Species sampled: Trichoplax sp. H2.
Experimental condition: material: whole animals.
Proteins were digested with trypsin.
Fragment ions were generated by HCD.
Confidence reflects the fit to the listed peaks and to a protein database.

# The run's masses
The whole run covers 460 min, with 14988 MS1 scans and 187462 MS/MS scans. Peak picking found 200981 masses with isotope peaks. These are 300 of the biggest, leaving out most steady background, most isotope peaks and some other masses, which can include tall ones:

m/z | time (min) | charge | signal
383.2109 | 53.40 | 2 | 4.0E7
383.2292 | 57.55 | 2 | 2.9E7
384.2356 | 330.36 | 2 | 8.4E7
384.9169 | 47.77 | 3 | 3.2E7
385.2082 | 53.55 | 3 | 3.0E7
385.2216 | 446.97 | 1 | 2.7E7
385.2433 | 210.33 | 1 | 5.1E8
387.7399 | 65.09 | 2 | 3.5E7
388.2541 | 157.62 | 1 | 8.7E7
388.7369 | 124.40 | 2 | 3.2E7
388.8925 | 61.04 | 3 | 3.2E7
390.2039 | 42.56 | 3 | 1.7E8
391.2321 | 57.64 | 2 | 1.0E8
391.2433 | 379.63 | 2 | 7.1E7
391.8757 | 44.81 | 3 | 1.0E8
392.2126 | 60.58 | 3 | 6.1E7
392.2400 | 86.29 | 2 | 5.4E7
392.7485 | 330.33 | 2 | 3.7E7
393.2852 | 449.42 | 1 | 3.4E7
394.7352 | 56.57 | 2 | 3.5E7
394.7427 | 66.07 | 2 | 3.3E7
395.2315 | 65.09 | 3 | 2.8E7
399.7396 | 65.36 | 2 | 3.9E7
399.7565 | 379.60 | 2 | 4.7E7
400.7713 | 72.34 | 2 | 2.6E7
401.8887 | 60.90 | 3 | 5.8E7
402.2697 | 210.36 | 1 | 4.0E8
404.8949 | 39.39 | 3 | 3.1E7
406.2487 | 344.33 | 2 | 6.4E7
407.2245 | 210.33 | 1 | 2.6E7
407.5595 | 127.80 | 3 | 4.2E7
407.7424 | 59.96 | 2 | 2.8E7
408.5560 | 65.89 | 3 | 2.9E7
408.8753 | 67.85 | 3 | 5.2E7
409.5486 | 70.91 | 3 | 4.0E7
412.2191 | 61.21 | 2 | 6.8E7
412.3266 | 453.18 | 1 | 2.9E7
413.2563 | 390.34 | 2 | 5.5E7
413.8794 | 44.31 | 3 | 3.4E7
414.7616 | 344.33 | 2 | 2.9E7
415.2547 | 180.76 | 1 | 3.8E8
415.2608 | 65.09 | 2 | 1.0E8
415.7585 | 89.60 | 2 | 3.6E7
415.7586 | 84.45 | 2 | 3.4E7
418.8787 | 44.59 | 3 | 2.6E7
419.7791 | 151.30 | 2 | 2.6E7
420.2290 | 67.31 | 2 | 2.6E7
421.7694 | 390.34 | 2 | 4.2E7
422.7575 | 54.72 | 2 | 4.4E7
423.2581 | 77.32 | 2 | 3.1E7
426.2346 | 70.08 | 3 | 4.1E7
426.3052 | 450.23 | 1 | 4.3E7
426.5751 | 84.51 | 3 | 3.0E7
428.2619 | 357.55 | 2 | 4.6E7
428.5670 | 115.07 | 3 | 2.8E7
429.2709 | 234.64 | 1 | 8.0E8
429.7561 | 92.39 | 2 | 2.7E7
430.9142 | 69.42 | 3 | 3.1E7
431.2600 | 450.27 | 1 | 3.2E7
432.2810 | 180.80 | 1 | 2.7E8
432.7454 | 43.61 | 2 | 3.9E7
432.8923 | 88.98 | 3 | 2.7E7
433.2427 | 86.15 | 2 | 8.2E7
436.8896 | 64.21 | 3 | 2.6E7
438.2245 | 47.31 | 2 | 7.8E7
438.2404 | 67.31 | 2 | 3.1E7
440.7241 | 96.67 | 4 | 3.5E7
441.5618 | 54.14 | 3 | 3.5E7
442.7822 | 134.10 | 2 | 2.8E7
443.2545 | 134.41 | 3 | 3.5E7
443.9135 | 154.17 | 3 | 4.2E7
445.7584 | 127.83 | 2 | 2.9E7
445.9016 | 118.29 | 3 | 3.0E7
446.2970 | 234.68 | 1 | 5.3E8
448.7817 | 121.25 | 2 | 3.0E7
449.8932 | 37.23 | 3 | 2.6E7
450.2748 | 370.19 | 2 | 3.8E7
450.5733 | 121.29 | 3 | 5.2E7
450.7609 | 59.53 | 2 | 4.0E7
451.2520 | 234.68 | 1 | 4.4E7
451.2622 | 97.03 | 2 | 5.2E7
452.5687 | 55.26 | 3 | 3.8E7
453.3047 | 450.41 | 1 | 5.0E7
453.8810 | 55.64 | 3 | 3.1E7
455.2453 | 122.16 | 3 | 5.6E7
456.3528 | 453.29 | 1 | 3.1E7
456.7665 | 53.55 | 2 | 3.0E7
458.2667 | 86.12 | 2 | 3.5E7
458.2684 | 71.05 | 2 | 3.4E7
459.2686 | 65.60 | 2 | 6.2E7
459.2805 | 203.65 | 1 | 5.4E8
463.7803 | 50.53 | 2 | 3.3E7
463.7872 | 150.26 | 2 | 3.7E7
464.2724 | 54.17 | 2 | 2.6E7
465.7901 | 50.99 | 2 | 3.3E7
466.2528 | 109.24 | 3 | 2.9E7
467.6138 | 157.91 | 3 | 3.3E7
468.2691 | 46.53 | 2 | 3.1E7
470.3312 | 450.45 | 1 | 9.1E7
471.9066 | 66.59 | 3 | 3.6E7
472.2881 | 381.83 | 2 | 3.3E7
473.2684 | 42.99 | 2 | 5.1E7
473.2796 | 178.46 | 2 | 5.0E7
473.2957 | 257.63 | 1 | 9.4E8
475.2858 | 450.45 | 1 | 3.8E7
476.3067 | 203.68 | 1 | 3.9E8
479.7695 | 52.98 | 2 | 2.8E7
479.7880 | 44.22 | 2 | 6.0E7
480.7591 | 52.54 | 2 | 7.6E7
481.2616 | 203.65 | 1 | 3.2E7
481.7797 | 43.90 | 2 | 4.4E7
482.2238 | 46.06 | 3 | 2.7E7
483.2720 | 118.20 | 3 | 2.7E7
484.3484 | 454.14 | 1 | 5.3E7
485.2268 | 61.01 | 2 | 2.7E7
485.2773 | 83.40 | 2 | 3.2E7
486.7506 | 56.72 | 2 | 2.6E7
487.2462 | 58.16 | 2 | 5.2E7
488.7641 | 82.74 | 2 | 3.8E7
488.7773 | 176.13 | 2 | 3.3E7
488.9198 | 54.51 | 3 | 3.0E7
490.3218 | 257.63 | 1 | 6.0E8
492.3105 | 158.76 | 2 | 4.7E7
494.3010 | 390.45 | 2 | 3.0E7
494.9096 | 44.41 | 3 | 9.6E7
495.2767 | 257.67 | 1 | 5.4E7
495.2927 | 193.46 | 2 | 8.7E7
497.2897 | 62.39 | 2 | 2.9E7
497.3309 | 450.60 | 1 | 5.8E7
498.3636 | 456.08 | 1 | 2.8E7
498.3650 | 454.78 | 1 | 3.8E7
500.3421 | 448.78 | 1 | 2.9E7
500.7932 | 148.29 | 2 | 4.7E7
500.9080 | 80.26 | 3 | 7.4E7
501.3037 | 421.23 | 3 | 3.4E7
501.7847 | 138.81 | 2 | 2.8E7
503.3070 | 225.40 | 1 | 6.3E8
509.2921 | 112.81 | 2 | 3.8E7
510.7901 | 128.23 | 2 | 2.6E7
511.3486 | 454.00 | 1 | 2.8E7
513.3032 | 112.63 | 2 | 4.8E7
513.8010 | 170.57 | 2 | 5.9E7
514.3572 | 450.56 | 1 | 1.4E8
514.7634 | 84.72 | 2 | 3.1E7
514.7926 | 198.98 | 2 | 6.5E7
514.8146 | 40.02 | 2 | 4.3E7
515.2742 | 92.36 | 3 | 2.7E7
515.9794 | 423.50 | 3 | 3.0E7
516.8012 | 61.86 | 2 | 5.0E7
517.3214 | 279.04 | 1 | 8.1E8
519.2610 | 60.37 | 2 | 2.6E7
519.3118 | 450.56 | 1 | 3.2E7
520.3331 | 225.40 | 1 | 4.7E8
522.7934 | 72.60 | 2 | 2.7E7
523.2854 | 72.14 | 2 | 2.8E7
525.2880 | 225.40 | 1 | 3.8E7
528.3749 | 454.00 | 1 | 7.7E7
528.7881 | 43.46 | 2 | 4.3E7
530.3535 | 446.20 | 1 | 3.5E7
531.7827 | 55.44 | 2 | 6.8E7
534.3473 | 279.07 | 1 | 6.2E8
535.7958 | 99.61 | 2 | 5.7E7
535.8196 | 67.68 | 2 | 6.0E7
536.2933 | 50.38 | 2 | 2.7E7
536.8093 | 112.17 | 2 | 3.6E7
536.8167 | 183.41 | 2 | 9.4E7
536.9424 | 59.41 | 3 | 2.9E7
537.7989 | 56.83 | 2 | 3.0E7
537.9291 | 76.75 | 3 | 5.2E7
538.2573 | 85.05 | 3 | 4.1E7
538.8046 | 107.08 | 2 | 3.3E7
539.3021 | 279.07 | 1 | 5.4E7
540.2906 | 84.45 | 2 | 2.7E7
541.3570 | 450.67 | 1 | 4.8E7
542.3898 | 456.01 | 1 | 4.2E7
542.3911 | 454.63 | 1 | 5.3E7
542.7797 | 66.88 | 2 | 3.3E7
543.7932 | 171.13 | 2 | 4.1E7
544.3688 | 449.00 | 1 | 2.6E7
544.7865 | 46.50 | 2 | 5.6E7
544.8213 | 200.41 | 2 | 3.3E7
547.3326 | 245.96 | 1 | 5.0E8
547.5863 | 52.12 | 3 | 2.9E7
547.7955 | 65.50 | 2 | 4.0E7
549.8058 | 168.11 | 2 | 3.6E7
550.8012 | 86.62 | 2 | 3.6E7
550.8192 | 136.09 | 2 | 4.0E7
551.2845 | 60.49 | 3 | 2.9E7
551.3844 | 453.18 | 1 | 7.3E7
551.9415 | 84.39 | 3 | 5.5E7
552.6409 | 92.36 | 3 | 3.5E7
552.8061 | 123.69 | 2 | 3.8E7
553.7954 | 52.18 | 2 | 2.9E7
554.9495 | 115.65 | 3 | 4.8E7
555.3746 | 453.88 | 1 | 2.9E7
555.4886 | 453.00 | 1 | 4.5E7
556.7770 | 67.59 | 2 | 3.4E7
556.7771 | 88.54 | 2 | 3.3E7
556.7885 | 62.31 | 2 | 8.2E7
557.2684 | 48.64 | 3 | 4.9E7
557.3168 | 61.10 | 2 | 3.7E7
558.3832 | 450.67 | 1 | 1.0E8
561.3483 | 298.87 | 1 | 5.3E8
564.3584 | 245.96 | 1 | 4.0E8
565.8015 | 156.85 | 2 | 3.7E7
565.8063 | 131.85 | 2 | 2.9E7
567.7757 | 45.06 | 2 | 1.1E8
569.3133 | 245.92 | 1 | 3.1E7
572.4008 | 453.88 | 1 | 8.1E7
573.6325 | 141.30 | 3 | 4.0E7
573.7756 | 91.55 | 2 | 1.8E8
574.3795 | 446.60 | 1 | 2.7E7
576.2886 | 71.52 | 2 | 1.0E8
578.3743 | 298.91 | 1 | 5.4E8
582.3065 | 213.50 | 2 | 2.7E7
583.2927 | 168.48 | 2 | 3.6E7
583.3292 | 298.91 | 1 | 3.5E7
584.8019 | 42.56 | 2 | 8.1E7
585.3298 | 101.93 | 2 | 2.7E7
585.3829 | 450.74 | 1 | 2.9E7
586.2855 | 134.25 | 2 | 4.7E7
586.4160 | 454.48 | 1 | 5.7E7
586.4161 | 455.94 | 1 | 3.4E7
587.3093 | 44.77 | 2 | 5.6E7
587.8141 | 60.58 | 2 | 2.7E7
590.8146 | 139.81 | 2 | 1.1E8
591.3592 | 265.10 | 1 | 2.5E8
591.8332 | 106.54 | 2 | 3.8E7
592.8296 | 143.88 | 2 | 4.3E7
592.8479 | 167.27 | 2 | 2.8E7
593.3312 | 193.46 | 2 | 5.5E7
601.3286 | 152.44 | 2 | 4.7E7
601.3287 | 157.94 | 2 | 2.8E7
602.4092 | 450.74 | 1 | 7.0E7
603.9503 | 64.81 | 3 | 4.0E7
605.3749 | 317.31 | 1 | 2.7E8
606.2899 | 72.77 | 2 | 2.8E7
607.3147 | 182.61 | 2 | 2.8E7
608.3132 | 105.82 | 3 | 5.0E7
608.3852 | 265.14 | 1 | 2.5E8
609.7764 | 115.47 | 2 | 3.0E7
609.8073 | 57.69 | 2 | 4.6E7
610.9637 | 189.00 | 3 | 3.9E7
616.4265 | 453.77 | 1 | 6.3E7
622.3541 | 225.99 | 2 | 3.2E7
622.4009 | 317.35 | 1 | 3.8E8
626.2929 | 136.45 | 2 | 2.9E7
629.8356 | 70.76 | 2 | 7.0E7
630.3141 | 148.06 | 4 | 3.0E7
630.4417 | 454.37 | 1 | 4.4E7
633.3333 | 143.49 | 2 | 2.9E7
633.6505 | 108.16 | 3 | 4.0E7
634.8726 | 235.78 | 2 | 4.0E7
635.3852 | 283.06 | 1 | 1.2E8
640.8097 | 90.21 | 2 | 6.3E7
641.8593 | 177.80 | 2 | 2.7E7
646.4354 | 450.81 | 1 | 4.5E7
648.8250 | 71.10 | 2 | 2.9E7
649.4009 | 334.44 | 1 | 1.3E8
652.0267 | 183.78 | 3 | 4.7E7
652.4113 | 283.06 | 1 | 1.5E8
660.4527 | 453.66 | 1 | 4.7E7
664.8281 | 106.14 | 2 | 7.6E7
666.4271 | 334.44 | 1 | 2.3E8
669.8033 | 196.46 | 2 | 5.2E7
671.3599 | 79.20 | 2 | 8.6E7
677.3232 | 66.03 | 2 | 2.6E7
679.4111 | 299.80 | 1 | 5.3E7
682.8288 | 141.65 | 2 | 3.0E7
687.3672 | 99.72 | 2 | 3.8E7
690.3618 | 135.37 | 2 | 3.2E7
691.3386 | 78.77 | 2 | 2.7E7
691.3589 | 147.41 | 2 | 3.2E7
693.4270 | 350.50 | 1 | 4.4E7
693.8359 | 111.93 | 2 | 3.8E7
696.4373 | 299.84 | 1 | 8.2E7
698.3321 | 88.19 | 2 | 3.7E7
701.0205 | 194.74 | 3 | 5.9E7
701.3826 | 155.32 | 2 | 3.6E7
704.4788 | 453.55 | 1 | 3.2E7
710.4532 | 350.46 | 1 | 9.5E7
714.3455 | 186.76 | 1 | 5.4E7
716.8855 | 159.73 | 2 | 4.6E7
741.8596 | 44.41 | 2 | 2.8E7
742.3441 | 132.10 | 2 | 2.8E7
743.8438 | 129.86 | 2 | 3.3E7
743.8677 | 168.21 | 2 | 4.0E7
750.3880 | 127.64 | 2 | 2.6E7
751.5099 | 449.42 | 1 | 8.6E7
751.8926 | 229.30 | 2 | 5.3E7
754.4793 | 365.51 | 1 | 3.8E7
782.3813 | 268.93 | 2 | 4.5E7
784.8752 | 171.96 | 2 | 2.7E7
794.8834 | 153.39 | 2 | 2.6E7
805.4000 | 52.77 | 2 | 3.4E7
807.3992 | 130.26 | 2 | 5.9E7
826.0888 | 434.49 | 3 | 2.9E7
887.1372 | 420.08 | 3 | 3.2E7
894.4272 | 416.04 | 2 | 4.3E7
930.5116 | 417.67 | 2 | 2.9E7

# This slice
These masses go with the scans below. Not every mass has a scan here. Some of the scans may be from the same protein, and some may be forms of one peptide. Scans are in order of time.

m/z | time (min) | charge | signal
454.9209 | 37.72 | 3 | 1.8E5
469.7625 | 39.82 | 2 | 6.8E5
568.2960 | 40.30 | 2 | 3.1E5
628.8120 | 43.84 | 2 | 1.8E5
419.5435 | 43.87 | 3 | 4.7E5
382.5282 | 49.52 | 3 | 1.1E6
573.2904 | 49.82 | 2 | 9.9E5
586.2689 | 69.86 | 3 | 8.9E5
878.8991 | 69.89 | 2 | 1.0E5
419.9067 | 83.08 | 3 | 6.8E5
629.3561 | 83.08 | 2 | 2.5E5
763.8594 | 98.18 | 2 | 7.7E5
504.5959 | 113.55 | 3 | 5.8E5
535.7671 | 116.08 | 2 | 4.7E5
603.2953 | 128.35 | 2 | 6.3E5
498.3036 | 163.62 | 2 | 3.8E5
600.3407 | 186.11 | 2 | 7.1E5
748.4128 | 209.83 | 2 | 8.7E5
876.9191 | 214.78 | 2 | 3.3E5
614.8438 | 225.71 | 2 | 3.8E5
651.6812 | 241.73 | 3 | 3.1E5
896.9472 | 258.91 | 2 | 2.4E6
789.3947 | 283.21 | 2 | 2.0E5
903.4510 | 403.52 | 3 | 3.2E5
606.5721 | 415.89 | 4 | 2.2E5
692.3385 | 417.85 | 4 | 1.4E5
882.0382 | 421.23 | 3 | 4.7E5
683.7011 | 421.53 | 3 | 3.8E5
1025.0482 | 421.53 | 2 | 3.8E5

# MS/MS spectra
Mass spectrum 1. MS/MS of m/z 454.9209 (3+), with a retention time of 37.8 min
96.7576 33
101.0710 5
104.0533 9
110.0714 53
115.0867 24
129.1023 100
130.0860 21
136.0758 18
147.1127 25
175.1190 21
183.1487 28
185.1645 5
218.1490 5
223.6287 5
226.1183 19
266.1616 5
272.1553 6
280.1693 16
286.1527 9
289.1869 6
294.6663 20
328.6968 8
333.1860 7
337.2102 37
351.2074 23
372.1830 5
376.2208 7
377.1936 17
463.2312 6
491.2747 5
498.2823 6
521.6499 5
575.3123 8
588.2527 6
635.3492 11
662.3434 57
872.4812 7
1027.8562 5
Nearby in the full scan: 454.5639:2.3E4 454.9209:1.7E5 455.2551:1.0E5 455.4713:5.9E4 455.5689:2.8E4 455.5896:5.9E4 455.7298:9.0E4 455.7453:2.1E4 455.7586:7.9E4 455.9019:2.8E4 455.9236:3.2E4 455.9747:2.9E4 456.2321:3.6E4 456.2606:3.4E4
Candidates:
#1 HKPQPISAQSAAK, 0.99
From: BHLH domain-containing protein (TRIADDRAFT_60032, B3S741, Trichoplax adhaerens)
Ion assignments:
y1-H2O	129.1023
y7	662.3434
H immonium	110.0714
y1	147.1127
b6^2	351.2074
y1-NH3	130.0860
b5^2	294.6663
b5-NH3^2	286.1527
y6	575.3123
y9	872.4812
y4	376.2208
y3	289.1869
y3-NH3	272.1553
Q immonium	101.0710
b4	491.2747
y2	218.1490
b2	266.1616

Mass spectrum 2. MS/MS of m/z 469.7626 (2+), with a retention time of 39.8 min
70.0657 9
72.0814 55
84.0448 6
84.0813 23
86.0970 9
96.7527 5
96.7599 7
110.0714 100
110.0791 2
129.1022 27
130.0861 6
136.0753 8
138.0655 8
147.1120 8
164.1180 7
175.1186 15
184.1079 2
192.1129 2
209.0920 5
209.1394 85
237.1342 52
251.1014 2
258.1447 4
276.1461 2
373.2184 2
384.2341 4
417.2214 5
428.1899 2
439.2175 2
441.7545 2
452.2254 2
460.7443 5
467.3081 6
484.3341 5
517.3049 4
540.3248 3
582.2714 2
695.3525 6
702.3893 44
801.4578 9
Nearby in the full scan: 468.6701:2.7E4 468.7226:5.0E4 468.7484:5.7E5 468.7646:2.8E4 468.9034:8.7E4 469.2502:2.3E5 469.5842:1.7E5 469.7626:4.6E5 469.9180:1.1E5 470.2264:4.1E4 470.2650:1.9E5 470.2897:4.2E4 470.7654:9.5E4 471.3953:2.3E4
Candidates:
#1 HVGQSIAAR, 0.99
From: Spectrin beta chain (TRIADDRAFT_33212, B3SCB9, Trichoplax adhaerens)
Ion assignments:
H immonium	110.0714
a2	209.1394
V immonium	72.0814
b2	237.1342
y7	702.3893
y1	175.1186
L/I immonium	86.0970
y8	801.4578
Q-NH3 immonium	84.0448
y5	517.3049
b3-H2O	276.1461

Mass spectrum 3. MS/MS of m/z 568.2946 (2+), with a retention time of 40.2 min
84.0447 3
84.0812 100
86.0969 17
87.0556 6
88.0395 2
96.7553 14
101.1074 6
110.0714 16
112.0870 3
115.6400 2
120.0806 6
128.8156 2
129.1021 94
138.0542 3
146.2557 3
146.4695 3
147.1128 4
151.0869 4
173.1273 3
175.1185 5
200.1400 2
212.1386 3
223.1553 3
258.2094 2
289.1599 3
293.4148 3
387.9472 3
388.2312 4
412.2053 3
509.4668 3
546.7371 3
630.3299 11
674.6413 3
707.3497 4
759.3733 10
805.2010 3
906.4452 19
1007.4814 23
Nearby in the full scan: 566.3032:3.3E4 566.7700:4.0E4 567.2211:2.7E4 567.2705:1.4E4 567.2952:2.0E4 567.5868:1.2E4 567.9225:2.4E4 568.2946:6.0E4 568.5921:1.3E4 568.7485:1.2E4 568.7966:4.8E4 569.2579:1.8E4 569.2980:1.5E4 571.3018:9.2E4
Candidates:
#1 KTFENQVNR, 0.99
From: DNA-directed RNA polymerase subunit (TRIADDRAFT_49721, B3RM26, Trichoplax adhaerens)
Ion assignments:
K-NH3 immonium	84.0812
y8	1007.4814
y7	906.4452
y5	630.3299
y6	759.3733
N immonium	87.0556
a1	101.1074
F immonium	120.0806
y1	175.1185
y3	388.2312
R-NH3 immonium	112.0870
E-H2O immonium	84.0447
b2-H2O	212.1386
y2	289.1599

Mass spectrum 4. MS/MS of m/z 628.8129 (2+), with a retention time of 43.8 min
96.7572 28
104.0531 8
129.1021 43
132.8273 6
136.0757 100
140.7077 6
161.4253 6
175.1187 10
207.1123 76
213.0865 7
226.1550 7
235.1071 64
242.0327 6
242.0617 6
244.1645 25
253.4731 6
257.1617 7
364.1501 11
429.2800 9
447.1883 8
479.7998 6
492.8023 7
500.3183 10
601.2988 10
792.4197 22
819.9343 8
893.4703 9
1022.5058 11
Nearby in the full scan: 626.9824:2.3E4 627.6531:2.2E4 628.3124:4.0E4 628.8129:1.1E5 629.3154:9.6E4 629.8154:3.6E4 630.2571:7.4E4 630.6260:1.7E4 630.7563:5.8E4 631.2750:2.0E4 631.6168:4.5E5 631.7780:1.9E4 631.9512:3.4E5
Candidates:
#1 YAETYEAGKPK, 0.99
From: DNA-directed RNA polymerase subunit (TRIADDRAFT_49721, B3RM26, Trichoplax adhaerens)
Ion assignments:
Y immonium	136.0757
a2	207.1123
b2	235.1071
y1-H2O	129.1021
y2	244.1645
y7	792.4197
b3	364.1501
y9	1022.5058
y5	500.3183
y8	893.4703
y4	429.2800
b4-H2O	447.1883
internal AGK	257.1617
y2-H2O	226.1550

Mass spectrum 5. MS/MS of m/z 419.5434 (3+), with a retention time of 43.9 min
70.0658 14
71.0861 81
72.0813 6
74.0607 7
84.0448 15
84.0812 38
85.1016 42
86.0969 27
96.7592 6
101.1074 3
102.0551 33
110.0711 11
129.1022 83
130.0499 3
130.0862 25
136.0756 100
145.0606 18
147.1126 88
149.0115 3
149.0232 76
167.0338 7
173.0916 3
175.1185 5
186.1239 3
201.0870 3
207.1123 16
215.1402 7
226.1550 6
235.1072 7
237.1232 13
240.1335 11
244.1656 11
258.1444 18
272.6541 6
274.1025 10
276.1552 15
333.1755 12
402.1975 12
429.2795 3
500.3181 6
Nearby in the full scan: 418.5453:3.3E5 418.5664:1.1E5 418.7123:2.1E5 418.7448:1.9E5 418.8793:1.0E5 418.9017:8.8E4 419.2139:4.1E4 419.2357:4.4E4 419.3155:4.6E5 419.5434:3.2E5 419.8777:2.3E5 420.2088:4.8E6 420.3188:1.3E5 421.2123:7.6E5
The same neutral mass as scan 4, in a different charge state and at about the same time. The peaks in common include that scan's b2, y2, y4 and y5.
Candidates:
#1 YAETYEAGKPK, 0.95
From: DNA-directed RNA polymerase subunit (TRIADDRAFT_49721, B3RM26, Trichoplax adhaerens)
Ion assignments:
Y immonium	136.0756
y1	147.1126
y1-H2O	129.1022
K-NH3 immonium	84.0812
E immonium	102.0551
y1-NH3	130.0862
a2	207.1123
E-H2O immonium	84.0448
P immonium	70.0658
y2	244.1656
b2	235.1072
y1^2	74.0607
y2-H2O	226.1550
y5	500.3181
y4	429.2795
K immonium	101.1074

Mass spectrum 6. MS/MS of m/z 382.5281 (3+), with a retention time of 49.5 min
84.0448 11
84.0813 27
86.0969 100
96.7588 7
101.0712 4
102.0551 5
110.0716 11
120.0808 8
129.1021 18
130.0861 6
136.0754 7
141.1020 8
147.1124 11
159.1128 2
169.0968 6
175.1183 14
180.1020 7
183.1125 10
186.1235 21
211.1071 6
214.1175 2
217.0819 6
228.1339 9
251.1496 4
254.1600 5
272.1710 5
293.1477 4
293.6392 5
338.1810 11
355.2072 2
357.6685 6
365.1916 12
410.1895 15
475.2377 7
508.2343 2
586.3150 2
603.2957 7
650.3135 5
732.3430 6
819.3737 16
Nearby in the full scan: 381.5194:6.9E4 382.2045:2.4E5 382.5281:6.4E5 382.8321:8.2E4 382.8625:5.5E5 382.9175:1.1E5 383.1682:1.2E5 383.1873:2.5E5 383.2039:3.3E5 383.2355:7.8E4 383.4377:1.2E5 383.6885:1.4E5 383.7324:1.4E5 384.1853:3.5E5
Candidates:
#1 LNVSEQHYR, 0.99
From: Spectrin beta chain (TRIADDRAFT_33212, B3SCB9, Trichoplax adhaerens)
Ion assignments:
L/I immonium	86.0969
internal NV-CO	186.1235
y6	819.3737
y6^2	410.1895
y1	175.1183
E-H2O immonium	84.0448
y2	338.1810
H immonium	110.0716
b2	228.1339
Y immonium	136.0754
y4	603.2957
y3	475.2377
y5	732.3430
internal SE	217.0819
y5-H2O^2	357.6685
b2-NH3	211.1071
E immonium	102.0551
y4-NH3^2	293.6392
Q immonium	101.0712
internal NV	214.1175
y8-NH3^2	508.2343

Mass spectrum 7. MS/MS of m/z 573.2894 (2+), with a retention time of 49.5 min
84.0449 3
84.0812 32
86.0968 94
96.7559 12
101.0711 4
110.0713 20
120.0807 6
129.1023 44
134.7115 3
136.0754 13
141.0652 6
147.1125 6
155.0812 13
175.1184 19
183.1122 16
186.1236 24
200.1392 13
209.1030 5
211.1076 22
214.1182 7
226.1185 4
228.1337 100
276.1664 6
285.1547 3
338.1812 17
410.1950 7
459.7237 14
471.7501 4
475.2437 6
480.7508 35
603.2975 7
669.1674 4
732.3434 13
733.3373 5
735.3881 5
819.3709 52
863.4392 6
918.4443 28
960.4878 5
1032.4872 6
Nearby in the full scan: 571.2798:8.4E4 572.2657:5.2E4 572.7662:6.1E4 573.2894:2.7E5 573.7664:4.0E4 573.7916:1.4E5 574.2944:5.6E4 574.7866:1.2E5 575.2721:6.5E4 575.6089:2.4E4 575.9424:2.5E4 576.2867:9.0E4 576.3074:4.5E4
Same neutral mass as scan 6, at another charge and at about the same time. Shared peaks include scan 6's b2, y1, y2, y3, y4, y5, y6 and y6^2.
Candidates:
#1 LNVSEQHYR, 0.99
From: Spectrin beta chain (TRIADDRAFT_33212, B3SCB9, Trichoplax adhaerens)
Ion assignments:
b2	228.1337
L/I immonium	86.0968
y6	819.3709
y7	918.4443
internal NV-CO	186.1236
b2-NH3	211.1076
H immonium	110.0713
y1	175.1184
y2	338.1812
y7^2	459.7237
a2	200.1392
y5	732.3434
Y immonium	136.0754
y4	603.2975
y6^2	410.1950
internal NV	214.1182
y3	475.2437
y8	1032.4872
Q immonium	101.0711
E-H2O immonium	84.0449

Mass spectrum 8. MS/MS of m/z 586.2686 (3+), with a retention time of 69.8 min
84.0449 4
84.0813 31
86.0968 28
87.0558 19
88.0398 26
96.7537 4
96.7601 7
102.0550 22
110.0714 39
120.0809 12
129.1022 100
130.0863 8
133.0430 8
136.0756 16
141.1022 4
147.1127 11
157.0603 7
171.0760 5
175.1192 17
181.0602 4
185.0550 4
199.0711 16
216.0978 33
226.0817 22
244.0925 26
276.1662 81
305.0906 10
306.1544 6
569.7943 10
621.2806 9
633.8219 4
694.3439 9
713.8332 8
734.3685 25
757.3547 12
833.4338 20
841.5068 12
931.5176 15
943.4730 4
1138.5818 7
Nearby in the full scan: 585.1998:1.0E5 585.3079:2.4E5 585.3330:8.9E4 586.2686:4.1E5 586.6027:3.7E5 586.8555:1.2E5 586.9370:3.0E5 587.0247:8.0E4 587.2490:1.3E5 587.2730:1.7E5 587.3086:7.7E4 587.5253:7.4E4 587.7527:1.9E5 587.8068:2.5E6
Candidates:
#1 NESC(cam)GAPAHVITEDTR, 0.99
From: DNA-directed RNA polymerase subunit (TRIADDRAFT_49721, B3RM26, Trichoplax adhaerens)
Ion assignments:
y2	276.1662
H immonium	110.0714
a2	216.0978
L/I immonium	86.0968
D immonium	88.0398
b2	244.0925
y6	734.3685
E immonium	102.0550
b2-H2O	226.0817
y7	833.4338
a1	87.0558
y1	175.1192
y14^2	757.3547
internal SC(cam)G	305.0906
y10^2	569.7943
y5	621.2806
C(cam) immonium	133.0430
y13^2	713.8332
y10	1138.5818
internal PAH	306.1544
E-H2O immonium	84.0449
y12^2	633.8219

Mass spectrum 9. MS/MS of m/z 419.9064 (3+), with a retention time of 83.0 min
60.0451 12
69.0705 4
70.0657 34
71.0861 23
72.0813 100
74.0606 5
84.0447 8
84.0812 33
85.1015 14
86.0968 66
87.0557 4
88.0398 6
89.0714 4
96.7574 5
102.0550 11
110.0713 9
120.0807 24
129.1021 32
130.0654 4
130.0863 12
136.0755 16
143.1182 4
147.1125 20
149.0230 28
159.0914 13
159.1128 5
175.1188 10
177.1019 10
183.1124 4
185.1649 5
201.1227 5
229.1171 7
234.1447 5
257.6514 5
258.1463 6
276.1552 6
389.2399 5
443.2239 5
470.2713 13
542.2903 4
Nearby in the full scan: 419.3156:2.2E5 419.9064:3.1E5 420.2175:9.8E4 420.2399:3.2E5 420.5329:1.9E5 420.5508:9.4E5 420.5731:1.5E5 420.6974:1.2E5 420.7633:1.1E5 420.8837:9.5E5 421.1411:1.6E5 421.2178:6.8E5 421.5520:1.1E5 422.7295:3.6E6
Candidates:
#1 AKQDVVEVIEK, 0.99
From: DNA-directed RNA polymerase subunit (TRIADDRAFT_49721, B3RM26, Trichoplax adhaerens)
Ion assignments:
V immonium	72.0813
L/I immonium	86.0968
K-NH3 immonium	84.0812
y1-H2O	129.1021
y1	147.1125
y1-NH3	130.0863
E immonium	102.0550
E-H2O immonium	84.0447
D immonium	88.0398
y2	276.1552
y2-H2O	258.1463
y3	389.2399
y1^2	74.0606
b4	443.2239
b5	542.2903
b2-NH3	183.1124

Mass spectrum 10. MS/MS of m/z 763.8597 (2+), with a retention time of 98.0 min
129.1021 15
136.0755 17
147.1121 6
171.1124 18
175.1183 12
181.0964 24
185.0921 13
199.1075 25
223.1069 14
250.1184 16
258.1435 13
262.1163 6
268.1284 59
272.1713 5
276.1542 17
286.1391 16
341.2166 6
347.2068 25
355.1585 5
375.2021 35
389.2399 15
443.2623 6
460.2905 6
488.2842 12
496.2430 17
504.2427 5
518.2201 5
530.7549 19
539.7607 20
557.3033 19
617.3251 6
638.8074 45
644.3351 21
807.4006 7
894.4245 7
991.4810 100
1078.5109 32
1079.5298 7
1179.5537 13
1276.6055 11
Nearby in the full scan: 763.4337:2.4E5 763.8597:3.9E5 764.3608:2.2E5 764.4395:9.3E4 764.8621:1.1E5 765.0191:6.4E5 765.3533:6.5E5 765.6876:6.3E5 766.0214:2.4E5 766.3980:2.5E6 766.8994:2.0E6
Candidates:
#1 YSPTSPSYSPTSPR, 0.99
From: DNA-directed RNA polymerase subunit (TRIADDRAFT_49721, B3RM26, Trichoplax adhaerens)
Ion assignments:
y9	991.4810
internal SPT-H2O	268.1284
y12^2	638.8074
y10	1078.5109
internal PT	199.1075
internal PT-H2O	181.0964
y6	644.3351
y10^2	539.7607
y5	557.3033
y10-H2O^2	530.7549
internal PT-CO	171.1124
y9^2	496.2430
Y immonium	136.0755
internal SPT	286.1391
a2	223.1069
internal SP	185.0921
y11	1179.5537
y1	175.1183
y12	1276.6055
y8	894.4245
y7	807.4006
b5-H2O	518.2201
y2	272.1713

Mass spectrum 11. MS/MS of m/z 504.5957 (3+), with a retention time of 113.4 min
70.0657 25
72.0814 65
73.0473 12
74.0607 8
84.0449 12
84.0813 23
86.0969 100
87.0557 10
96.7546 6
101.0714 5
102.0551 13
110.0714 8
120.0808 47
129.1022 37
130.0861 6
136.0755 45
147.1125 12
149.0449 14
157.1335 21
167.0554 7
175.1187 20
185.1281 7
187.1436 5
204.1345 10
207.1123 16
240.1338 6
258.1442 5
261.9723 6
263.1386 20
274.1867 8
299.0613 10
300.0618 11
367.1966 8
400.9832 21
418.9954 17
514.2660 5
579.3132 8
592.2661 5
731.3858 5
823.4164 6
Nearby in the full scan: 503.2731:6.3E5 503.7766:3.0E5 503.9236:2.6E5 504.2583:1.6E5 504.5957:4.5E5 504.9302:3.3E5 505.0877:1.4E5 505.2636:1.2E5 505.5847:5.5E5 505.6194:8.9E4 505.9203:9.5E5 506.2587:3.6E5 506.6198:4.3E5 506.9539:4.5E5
Candidates:
#1 EKEPLVNSTFYGK, 0.90
From: Spectrin beta chain (TRIADDRAFT_33212, B3SCB9, Trichoplax adhaerens)
Ion assignments:
L/I immonium	86.0969
V immonium	72.0814
F immonium	120.0808
Y immonium	136.0755
y1-H2O	129.1022
P immonium	70.0657
K-NH3 immonium	84.0813
a1	102.0551
E-H2O immonium	84.0449
y1	147.1125
y2	204.1345
N immonium	87.0557
b5-H2O	579.3132
y1^2	74.0607
y3	367.1966
b2-H2O	240.1338
y1-NH3	130.0861
y4	514.2660
b2	258.1442

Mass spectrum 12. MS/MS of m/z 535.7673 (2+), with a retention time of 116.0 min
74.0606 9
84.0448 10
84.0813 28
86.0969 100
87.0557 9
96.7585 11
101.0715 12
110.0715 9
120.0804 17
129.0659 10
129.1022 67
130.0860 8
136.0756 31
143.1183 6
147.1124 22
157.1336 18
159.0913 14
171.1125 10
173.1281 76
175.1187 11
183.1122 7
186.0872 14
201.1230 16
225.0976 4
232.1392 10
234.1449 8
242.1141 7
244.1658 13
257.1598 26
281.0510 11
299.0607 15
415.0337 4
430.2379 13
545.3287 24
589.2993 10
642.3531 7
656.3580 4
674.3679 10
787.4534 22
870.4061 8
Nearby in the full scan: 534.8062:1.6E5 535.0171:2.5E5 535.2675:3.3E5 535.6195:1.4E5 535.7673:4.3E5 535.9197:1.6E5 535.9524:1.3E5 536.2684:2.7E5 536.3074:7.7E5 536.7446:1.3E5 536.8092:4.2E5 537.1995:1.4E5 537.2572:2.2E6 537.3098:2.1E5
Candidates:
#1 SLSNFNNFK, 0.90
From: DNA-directed RNA polymerase subunit (TRIADDRAFT_49721, B3RM26, Trichoplax adhaerens)
Ion assignments:
L/I immonium	86.0969
a2	173.1281
y1-H2O	129.1022
K-NH3 immonium	84.0813
y1	147.1124
F immonium	120.0804
b2	201.1230
N immonium	87.0557
y7	870.4061
y1-NH3	130.0860
b2-H2O	183.1122
Looks chimeric with: GAGVLEPTISK, 2+, precursor 536.31. Ions: b2 129.0659, b3 186.0872, y2 234.1449, y5 545.3287, y6 674.3679, y7 787.4534

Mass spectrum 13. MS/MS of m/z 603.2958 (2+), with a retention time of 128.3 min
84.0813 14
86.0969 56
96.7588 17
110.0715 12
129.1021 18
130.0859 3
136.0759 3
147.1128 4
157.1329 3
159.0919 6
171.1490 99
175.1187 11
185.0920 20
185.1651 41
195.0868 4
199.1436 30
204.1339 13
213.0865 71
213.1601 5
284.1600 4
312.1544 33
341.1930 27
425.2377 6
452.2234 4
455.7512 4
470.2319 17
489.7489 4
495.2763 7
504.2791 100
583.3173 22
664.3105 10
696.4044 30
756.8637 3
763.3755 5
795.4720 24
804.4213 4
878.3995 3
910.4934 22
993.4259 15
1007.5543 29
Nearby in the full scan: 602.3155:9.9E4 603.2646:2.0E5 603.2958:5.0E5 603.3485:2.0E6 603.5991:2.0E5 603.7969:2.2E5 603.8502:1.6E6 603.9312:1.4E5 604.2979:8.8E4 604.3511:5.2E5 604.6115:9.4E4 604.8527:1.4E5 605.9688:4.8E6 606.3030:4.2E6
Candidates:
#1 VIDDVC(cam)ELSR, 0.99
From: DNA-directed RNA polymerase subunit (TRIADDRAFT_49721, B3RM26, Trichoplax adhaerens)
Ion assignments:
y4	504.2791
L/I immonium	86.0969
a2	185.1651
y8	993.4259
y1	175.1187
y5	664.3105
b2	213.1601
y6	763.3755
y7	878.3995
Looks chimeric with: VVPDVLLEHGK, 2+, precursor 603.35. Ions: y1 147.1128, b2 199.1436, y2 204.1339, y3 341.1930, y4 470.2319, y5 583.3173, y6 696.4044, y7 795.4720, y8 910.4934, y9 1007.5543

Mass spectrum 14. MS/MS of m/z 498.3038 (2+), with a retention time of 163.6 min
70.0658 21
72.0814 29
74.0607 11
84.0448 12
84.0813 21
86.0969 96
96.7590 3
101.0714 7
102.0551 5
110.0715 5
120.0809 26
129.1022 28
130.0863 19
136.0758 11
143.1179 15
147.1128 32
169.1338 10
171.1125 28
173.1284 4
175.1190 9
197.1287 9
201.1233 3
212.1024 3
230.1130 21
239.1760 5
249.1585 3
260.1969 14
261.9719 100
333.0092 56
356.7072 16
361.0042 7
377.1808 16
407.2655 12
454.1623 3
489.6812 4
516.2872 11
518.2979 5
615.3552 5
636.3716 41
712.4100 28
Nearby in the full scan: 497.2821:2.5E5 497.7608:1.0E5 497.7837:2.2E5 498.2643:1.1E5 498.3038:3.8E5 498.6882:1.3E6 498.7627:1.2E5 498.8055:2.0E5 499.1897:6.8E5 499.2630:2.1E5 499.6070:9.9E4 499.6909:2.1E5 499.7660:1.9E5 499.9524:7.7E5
Candidates:
#1 VALPVNLNR, 0.85
From: DNA-directed RNA polymerase subunit (TRIADDRAFT_49721, B3RM26, Trichoplax adhaerens)
Ion assignments:
L/I immonium	86.0969
V immonium	72.0814
y6	712.4100
b2	171.1125
P immonium	70.0658
y6^2	356.7072
a2	143.1179
y4	516.2872
y1	175.1190
y5	615.3552

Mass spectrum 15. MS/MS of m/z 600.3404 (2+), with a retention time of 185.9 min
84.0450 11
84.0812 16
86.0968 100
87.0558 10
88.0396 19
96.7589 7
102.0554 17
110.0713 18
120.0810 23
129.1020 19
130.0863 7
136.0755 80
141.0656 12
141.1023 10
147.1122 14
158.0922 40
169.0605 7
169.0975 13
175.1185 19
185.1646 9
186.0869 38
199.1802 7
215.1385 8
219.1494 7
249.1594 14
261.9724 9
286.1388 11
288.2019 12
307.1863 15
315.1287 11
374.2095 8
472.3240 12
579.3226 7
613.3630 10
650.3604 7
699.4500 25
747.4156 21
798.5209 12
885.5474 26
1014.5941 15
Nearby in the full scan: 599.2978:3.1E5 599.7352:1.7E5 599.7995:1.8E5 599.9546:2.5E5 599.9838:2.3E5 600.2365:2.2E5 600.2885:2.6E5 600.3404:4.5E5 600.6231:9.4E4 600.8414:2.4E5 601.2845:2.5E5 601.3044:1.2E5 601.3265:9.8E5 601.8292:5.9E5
Candidates:
#1 NAESVNLALLR, 0.99
From: Spectrin beta chain (TRIADDRAFT_33212, B3SCB9, Trichoplax adhaerens)
Ion assignments:
L/I immonium	86.0968
a2	158.0922
b2	186.0869
y8	885.5474
y6	699.4500
y1	175.1185
E immonium	102.0554
y9	1014.5941
y2	288.2019
y4	472.3240
y7	798.5209
E-H2O immonium	84.0450
b3	315.1287
a1	87.0558
b2-NH3	169.0605

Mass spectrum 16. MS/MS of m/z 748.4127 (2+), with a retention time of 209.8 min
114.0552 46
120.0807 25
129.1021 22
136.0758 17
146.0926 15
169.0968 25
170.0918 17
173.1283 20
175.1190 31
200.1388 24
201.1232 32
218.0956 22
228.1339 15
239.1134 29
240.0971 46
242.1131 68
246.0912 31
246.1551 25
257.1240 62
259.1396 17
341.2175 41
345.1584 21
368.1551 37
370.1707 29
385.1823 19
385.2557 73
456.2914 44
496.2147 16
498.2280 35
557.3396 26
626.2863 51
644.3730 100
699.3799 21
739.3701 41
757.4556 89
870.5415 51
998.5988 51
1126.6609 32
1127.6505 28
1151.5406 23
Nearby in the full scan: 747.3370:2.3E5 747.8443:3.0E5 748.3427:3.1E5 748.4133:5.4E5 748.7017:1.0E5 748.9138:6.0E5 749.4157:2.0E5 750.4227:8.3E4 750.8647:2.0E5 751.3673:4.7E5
Candidates:
#1 (ac)-AQQQQIISTAPIR, 0.99
From: DNA-directed RNA polymerase subunit (TRIADDRAFT_49721, B3RM26, Trichoplax adhaerens)
Ion assignments:
y6	644.3730
y7	757.4556
y3	385.2557
b2	242.1131
internal QQ	257.1240
y8	870.5415
y9	998.5988
b5	626.2863
b1	114.0552
y4	456.2914
b6	739.3701
b4	498.2280
y10	1126.6609
internal IS	201.1232
y1	175.1190
b3	370.1707
y5	557.3396
internal AP	169.0968
internal IS-CO	173.1283
internal QQQ	385.1823

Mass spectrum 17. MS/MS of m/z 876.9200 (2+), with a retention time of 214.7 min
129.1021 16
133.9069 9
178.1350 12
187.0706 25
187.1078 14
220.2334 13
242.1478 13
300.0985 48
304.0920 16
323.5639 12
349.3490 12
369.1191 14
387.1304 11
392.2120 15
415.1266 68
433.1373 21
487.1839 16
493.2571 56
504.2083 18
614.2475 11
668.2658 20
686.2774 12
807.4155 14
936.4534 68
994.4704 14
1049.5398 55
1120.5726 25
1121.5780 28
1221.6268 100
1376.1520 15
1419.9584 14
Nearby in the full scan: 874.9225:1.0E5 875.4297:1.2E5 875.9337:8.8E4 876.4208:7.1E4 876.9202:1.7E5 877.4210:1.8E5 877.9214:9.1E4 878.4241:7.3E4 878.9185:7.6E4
Candidates:
#1 EGMDVTAIENTVTTGSK, 0.99
From: Uncharacterized protein (TRIADDRAFT_53112, B3RNC2, Trichoplax adhaerens)
Ion assignments:
y12	1221.6268
b4-H2O	415.1266
y9	936.4534
y5	493.2571
y10	1049.5398
b3-H2O	300.0985
y11 isotope	1121.5780
b2	187.0706
y11	1120.5726
b4	433.1373
y1-H2O	129.1021
internal GMD	304.0920
y4	392.2120
y8	807.4155
b7-H2O	686.2774

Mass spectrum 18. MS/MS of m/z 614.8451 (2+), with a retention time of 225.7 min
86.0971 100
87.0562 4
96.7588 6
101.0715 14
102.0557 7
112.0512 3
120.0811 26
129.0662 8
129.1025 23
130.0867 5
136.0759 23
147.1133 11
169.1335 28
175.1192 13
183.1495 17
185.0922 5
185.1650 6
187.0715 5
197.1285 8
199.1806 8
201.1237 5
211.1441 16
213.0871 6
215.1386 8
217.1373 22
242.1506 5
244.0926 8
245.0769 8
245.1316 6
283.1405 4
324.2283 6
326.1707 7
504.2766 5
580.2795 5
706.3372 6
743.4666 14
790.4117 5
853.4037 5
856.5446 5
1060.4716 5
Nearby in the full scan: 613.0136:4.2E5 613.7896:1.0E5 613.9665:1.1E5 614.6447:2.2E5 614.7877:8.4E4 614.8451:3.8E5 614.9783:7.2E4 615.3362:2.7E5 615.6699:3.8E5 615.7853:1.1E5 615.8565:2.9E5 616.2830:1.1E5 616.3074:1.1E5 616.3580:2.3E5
Candidates:
#1 GADEILQIEIK, 0.99
From: Uncharacterized protein (TRIADDRAFT_53112, B3RNC2, Trichoplax adhaerens)
Ion assignments:
L/I immonium	86.0971
y1-H2O	129.1025
y6	743.4666
a2	101.0715
y1	147.1133
b2	129.0662
b3	244.0926
E immonium	102.0557
y1-NH3	130.0867
y7	856.5446

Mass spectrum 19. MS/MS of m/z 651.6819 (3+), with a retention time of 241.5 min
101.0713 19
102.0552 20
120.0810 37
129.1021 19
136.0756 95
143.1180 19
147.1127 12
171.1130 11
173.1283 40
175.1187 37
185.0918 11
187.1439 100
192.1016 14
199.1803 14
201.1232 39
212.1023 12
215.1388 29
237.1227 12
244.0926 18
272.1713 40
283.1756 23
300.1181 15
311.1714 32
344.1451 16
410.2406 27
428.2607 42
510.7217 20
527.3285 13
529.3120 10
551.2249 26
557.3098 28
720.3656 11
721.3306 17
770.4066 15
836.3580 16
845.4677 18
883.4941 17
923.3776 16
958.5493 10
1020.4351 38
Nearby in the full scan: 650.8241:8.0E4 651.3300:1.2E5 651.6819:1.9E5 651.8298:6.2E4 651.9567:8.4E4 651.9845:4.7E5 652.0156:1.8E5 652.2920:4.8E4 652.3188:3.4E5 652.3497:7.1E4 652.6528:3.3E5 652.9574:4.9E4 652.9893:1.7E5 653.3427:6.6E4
Candidates:
#1 TVITPDSNLEIDQVGVPR, 0.90
From: DNA-directed RNA polymerase subunit (TRIADDRAFT_49721, B3RM26, Trichoplax adhaerens)
Ion assignments:
y4	428.2607
a2	173.1283
y2	272.1713
b2	201.1232
y1	175.1187
E immonium	102.0552
Q immonium	101.0713
y8	883.4941
internal PDS	300.1181
y7	770.4066
y5	527.3285
Looks chimeric with: TIPGGVVFYPSDAVSC(cam)ER, 3+, precursor 651.98. Ions: b2 215.1388, y4 551.2249, y6 721.3306, y7 836.3580, y9 1020.4351

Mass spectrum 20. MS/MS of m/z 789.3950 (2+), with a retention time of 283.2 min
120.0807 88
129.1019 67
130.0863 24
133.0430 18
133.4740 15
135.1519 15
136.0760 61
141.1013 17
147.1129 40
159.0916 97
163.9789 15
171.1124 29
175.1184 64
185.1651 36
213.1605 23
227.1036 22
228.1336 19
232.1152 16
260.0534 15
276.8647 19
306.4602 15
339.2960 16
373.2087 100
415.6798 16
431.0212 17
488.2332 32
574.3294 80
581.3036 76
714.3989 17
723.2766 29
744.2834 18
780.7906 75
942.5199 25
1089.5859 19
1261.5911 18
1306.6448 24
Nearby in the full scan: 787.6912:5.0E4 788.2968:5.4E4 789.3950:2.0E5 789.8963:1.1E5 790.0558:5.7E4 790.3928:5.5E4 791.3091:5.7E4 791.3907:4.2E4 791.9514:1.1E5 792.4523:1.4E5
Candidates:
#1 IGTGC(cam)FDLLLDPEK, 0.99
From: DNA-directed RNA polymerase subunit (TRIADDRAFT_49721, B3RM26, Trichoplax adhaerens)
Ion assignments:
y3	373.2087
F immonium	120.0807
y1-H2O	129.1019
y1	147.1129
y4	488.2332
b2	171.1124
y8	942.5199
y11	1306.6448
y1-NH3	130.0863
y9	1089.5859
C(cam) immonium	133.0430
y6	714.3989

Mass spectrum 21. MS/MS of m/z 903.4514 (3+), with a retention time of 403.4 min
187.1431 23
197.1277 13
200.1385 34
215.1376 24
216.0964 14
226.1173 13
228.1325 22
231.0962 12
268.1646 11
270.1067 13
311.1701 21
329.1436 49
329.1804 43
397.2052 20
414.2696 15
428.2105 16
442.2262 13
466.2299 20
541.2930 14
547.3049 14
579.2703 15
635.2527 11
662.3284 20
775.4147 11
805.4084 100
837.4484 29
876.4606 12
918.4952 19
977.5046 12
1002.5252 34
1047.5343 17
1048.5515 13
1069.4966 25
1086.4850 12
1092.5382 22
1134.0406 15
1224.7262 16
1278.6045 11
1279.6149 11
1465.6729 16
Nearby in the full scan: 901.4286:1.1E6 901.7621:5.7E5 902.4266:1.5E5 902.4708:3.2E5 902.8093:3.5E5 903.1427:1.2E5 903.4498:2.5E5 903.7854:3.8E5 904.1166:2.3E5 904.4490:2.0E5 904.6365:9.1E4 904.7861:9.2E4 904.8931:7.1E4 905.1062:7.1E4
Candidates:
#1 LTNIESEINKFDEQELPELSTMK, 0.90
From: Spectrin beta chain (TRIADDRAFT_33212, B3SCB9, Trichoplax adhaerens)
Ion assignments:
y7	805.4084
b3	329.1804
b2	215.1376
a2	187.1431
b3-H2O	311.1701
y4	466.2299
y8	918.4952
y9	1047.5343
y19^2	1134.0406
b2-H2O	197.1277

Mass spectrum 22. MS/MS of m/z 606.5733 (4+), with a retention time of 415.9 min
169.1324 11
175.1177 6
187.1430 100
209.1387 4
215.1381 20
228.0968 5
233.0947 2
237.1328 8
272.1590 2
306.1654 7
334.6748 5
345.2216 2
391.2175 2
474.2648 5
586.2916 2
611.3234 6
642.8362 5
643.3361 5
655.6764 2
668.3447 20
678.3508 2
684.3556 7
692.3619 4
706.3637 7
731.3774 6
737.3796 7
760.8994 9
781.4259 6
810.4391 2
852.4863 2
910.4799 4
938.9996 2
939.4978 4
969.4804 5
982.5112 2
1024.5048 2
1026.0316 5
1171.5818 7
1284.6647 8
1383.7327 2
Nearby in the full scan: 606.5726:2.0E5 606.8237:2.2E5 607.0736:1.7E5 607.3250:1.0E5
Candidates:
#1 TLGTSSGSLVHVIFNELGHEVAR, 0.99
From: DNA-directed RNA polymerase subunit (TRIADDRAFT_49721, B3RM26, Trichoplax adhaerens)
Ion assignments:
a2	187.1430
b2	215.1381
y6	668.3447
y13^2	760.8994
internal VH	237.1328
y11	1284.6647
y5^2	306.1654
y10	1171.5818
y19^3	684.3556
y7	781.4259
y5	611.3234
y1	175.1177
y4	474.2648
y6^2	334.6748
y11^2 isotope	643.3361
y11^2	642.8362
y19^2	1026.0316
y17^2 isotope	939.4978
internal VH-CO	209.1387
y12^2	692.3619
y9	1024.5048
y14^2	810.4391
y10^2	586.2916
y18^2	982.5112
y12	1383.7327
y7^2	391.2175
y17^2	938.9996
b3	272.1590
y3	345.2216

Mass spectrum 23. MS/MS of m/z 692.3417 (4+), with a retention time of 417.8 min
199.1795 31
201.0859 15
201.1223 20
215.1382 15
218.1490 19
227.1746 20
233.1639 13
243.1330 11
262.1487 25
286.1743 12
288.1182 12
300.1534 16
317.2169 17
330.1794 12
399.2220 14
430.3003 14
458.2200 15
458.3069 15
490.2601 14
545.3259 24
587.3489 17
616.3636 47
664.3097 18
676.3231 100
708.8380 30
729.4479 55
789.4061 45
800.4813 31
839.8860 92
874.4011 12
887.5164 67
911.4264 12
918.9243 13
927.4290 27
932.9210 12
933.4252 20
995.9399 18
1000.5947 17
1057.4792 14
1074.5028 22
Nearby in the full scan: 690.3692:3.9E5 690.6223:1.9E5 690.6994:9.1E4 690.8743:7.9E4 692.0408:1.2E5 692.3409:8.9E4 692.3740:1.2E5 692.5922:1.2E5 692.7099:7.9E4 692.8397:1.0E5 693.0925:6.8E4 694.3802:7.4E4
Candidates:
#1 RVTEEYHLTSEAFDWLIGEVESR, 0.90
From: a variant or close relative of DNA-directed RNA polymerase subunit (TRIADDRAFT_49721, B3RM26, Trichoplax adhaerens)
Ion assignments:
y6	676.3231
b14^2	839.8860
y7	789.4061
b12^2	708.8380
y2	262.1487
b15^2 isotope	933.4252
b11-H2O^2	664.3097
internal IGE	300.1534
b7^2	458.2200
y4	490.2601
internal IGEV	399.2220
b15^2	932.9210
Looks chimeric with: AESLNDSPLFISALADIVAK, 3+, precursor 692.04. Ions: b2 201.0859, y2 218.1490, b3 288.1182, y3 317.2169, y4 430.3003, y5 545.3259, y6 616.3636, y7 729.4479, y8 800.4813, y9 887.5164, y10 1000.5947, b10 1074.5028

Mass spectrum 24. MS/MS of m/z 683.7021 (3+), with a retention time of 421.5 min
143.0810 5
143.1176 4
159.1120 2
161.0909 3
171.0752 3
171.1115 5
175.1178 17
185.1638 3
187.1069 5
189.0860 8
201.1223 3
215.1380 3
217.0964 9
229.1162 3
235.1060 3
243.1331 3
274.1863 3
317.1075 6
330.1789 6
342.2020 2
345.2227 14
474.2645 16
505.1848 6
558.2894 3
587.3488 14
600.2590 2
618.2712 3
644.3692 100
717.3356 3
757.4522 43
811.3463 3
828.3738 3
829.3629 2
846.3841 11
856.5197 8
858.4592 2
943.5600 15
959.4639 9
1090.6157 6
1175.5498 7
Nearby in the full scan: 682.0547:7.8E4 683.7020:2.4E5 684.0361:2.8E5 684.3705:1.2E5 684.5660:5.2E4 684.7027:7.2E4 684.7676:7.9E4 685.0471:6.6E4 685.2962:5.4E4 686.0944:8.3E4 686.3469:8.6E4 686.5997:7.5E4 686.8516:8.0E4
Candidates:
#1 STSNDIVEIFSVLGIEAVR, 0.99
From: DNA-directed RNA polymerase subunit (TRIADDRAFT_49721, B3RM26, Trichoplax adhaerens)
Ion assignments:
y6	644.3692
y7	757.4522
y1	175.1178
y4	474.2645
y9	943.5600
y5	587.3488
y3	345.2227
b8	846.3841
b9	959.4639
internal FS-H2O	217.0964
b2	189.0860
y8	856.5197
b11-H2O	1175.5498
internal SND	317.1075
b5	505.1848
y10	1090.6157
internal LG	171.1115
internal SV	187.1069
internal LG-CO	143.1176
b7	717.3356
internal EI	243.1331
a2	161.0909
internal EI-CO	215.1380
internal FS	235.1060
b6	618.2712
b2-H2O	171.0752
internal DI	229.1162
b8-H2O	828.3738
internal DI-CO	201.1223
y2	274.1863
b6-H2O	600.2590
internal SV-CO	159.1120
internal IVE	342.2020

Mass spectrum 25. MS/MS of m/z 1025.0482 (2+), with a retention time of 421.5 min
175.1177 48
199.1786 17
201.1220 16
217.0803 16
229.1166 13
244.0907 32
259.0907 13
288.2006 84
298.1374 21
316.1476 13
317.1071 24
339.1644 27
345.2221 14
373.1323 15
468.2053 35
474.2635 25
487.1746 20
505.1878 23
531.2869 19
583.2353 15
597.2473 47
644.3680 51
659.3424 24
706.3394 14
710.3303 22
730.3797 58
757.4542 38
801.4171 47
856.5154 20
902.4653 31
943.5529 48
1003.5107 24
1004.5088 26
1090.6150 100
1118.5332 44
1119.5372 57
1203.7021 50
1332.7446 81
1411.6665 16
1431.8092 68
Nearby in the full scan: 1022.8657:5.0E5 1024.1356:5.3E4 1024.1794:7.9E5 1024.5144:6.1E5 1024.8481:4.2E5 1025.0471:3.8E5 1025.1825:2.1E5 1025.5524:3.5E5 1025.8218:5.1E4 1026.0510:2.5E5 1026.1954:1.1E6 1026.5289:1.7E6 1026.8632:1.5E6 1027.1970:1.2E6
The same neutral mass as scan 24, at another charge and at about the same time. Shared peaks include scan 24's y1, y3, y4, y6, y7, y8, y9 and y10.
Candidates:
#1 STSNDIVEIFSVLGIEAVR, 0.99
From: DNA-directed RNA polymerase subunit (TRIADDRAFT_49721, B3RM26, Trichoplax adhaerens)
Ion assignments:
y10	1090.6150
y12	1332.7446
y13	1431.8092
y6	644.3680
y11	1203.7021
y9	943.5529
y1	175.1177
y7	757.4542
y4	474.2635
internal SND	317.1071
b5	505.1878
y8	856.5154
b5-H2O	487.1746
internal DI-CO	201.1220
b4-NH3	373.1323
y3	345.2221
internal DI	229.1166

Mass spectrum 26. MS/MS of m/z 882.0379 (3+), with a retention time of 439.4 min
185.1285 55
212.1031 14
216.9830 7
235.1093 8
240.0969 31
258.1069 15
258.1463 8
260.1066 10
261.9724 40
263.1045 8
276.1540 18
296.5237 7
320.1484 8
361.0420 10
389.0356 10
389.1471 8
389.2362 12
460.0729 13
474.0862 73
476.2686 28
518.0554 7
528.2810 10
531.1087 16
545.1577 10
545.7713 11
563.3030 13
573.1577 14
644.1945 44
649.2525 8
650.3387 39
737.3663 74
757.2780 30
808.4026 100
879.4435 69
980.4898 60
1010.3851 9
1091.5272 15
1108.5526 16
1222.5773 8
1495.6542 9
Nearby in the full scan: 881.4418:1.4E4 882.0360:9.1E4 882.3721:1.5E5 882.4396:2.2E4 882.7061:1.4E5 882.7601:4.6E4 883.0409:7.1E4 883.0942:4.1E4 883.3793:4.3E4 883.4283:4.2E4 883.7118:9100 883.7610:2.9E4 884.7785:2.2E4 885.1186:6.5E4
Candidates: none found

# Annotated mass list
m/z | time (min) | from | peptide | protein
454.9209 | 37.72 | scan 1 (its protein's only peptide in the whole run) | HKPQPISAQSAAK | BHLH domain-containing protein (B3S741) (rests on one peptide)
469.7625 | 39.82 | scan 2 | HVGQSIAAR | Spectrin beta chain (B3SCB9)
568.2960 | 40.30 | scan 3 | KTFENQVNR | DNA-directed RNA polymerase subunit (B3RM26)
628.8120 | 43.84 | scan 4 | YAETYEAGKPK | DNA-directed RNA polymerase subunit (B3RM26)
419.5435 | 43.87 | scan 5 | YAETYEAGKPK | DNA-directed RNA polymerase subunit (B3RM26)
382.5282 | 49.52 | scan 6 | LNVSEQHYR | Spectrin beta chain (B3SCB9)
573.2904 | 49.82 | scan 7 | LNVSEQHYR | Spectrin beta chain (B3SCB9)
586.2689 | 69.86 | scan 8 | NESC(cam)GAPAHVITEDTR | DNA-directed RNA polymerase subunit (B3RM26)
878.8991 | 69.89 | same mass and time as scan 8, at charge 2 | NESC(cam)GAPAHVITEDTR | DNA-directed RNA polymerase subunit (B3RM26)
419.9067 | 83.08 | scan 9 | AKQDVVEVIEK | DNA-directed RNA polymerase subunit (B3RM26)
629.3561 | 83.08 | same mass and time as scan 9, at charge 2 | AKQDVVEVIEK | DNA-directed RNA polymerase subunit (B3RM26)
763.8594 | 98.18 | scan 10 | YSPTSPSYSPTSPR | DNA-directed RNA polymerase subunit (B3RM26)
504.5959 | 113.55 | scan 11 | EKEPLVNSTFYGK | Spectrin beta chain (B3SCB9)
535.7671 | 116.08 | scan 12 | SLSNFNNFK | DNA-directed RNA polymerase subunit (B3RM26)
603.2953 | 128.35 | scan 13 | VIDDVC(cam)ELSR | DNA-directed RNA polymerase subunit (B3RM26)
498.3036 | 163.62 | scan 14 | VALPVNLNR | DNA-directed RNA polymerase subunit (B3RM26)
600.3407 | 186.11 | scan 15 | NAESVNLALLR | Spectrin beta chain (B3SCB9)
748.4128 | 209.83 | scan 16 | (ac)-AQQQQIISTAPIR | DNA-directed RNA polymerase subunit (B3RM26)
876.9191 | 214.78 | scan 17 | EGMDVTAIENTVTTGSK | Uncharacterized protein (B3RNC2)
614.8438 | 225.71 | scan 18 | GADEILQIEIK | Uncharacterized protein (B3RNC2)
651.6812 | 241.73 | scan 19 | TVITPDSNLEIDQVGVPR | DNA-directed RNA polymerase subunit (B3RM26)
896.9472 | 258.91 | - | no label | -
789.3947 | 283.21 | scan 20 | IGTGC(cam)FDLLLDPEK | DNA-directed RNA polymerase subunit (B3RM26)
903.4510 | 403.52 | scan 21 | LTNIESEINKFDEQELPELSTMK | Spectrin beta chain (B3SCB9)
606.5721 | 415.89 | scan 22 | TLGTSSGSLVHVIFNELGHEVAR | DNA-directed RNA polymerase subunit (B3RM26)
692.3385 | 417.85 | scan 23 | RVTEEYHLTSEAFDWLIGEVESR | a variant or close relative of DNA-directed RNA polymerase subunit (B3RM26)
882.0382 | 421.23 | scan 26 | no label | -
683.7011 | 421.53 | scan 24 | STSNDIVEIFSVLGIEAVR | DNA-directed RNA polymerase subunit (B3RM26)
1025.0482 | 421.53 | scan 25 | STSNDIVEIFSVLGIEAVR | DNA-directed RNA polymerase subunit (B3RM26)

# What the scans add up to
- Scans 2, 6, 7, 11, 15 and 21: 5 peptides of Spectrin beta chain (TRIADDRAFT_33212, B3SCB9, Trichoplax adhaerens). These scans cover residues 2011-2019, 2826-2834, 2984-2996, 3131-3153 and 3321-3331 of its 3527 residues.
- Scans 3, 4, 5, 8, 9, 10, 12, 13, 14, 16, 19, 20, 22, 23, 24 and 25: 14 peptides of DNA-directed RNA polymerase subunit (TRIADDRAFT_49721, B3RM26, Trichoplax adhaerens) or of its close relatives.
- Scans 17 and 18: 2 peptides of Uncharacterized protein (TRIADDRAFT_53112, B3RNC2, Trichoplax adhaerens). These scans cover residues 51-61 and 167-183 of its 316 residues.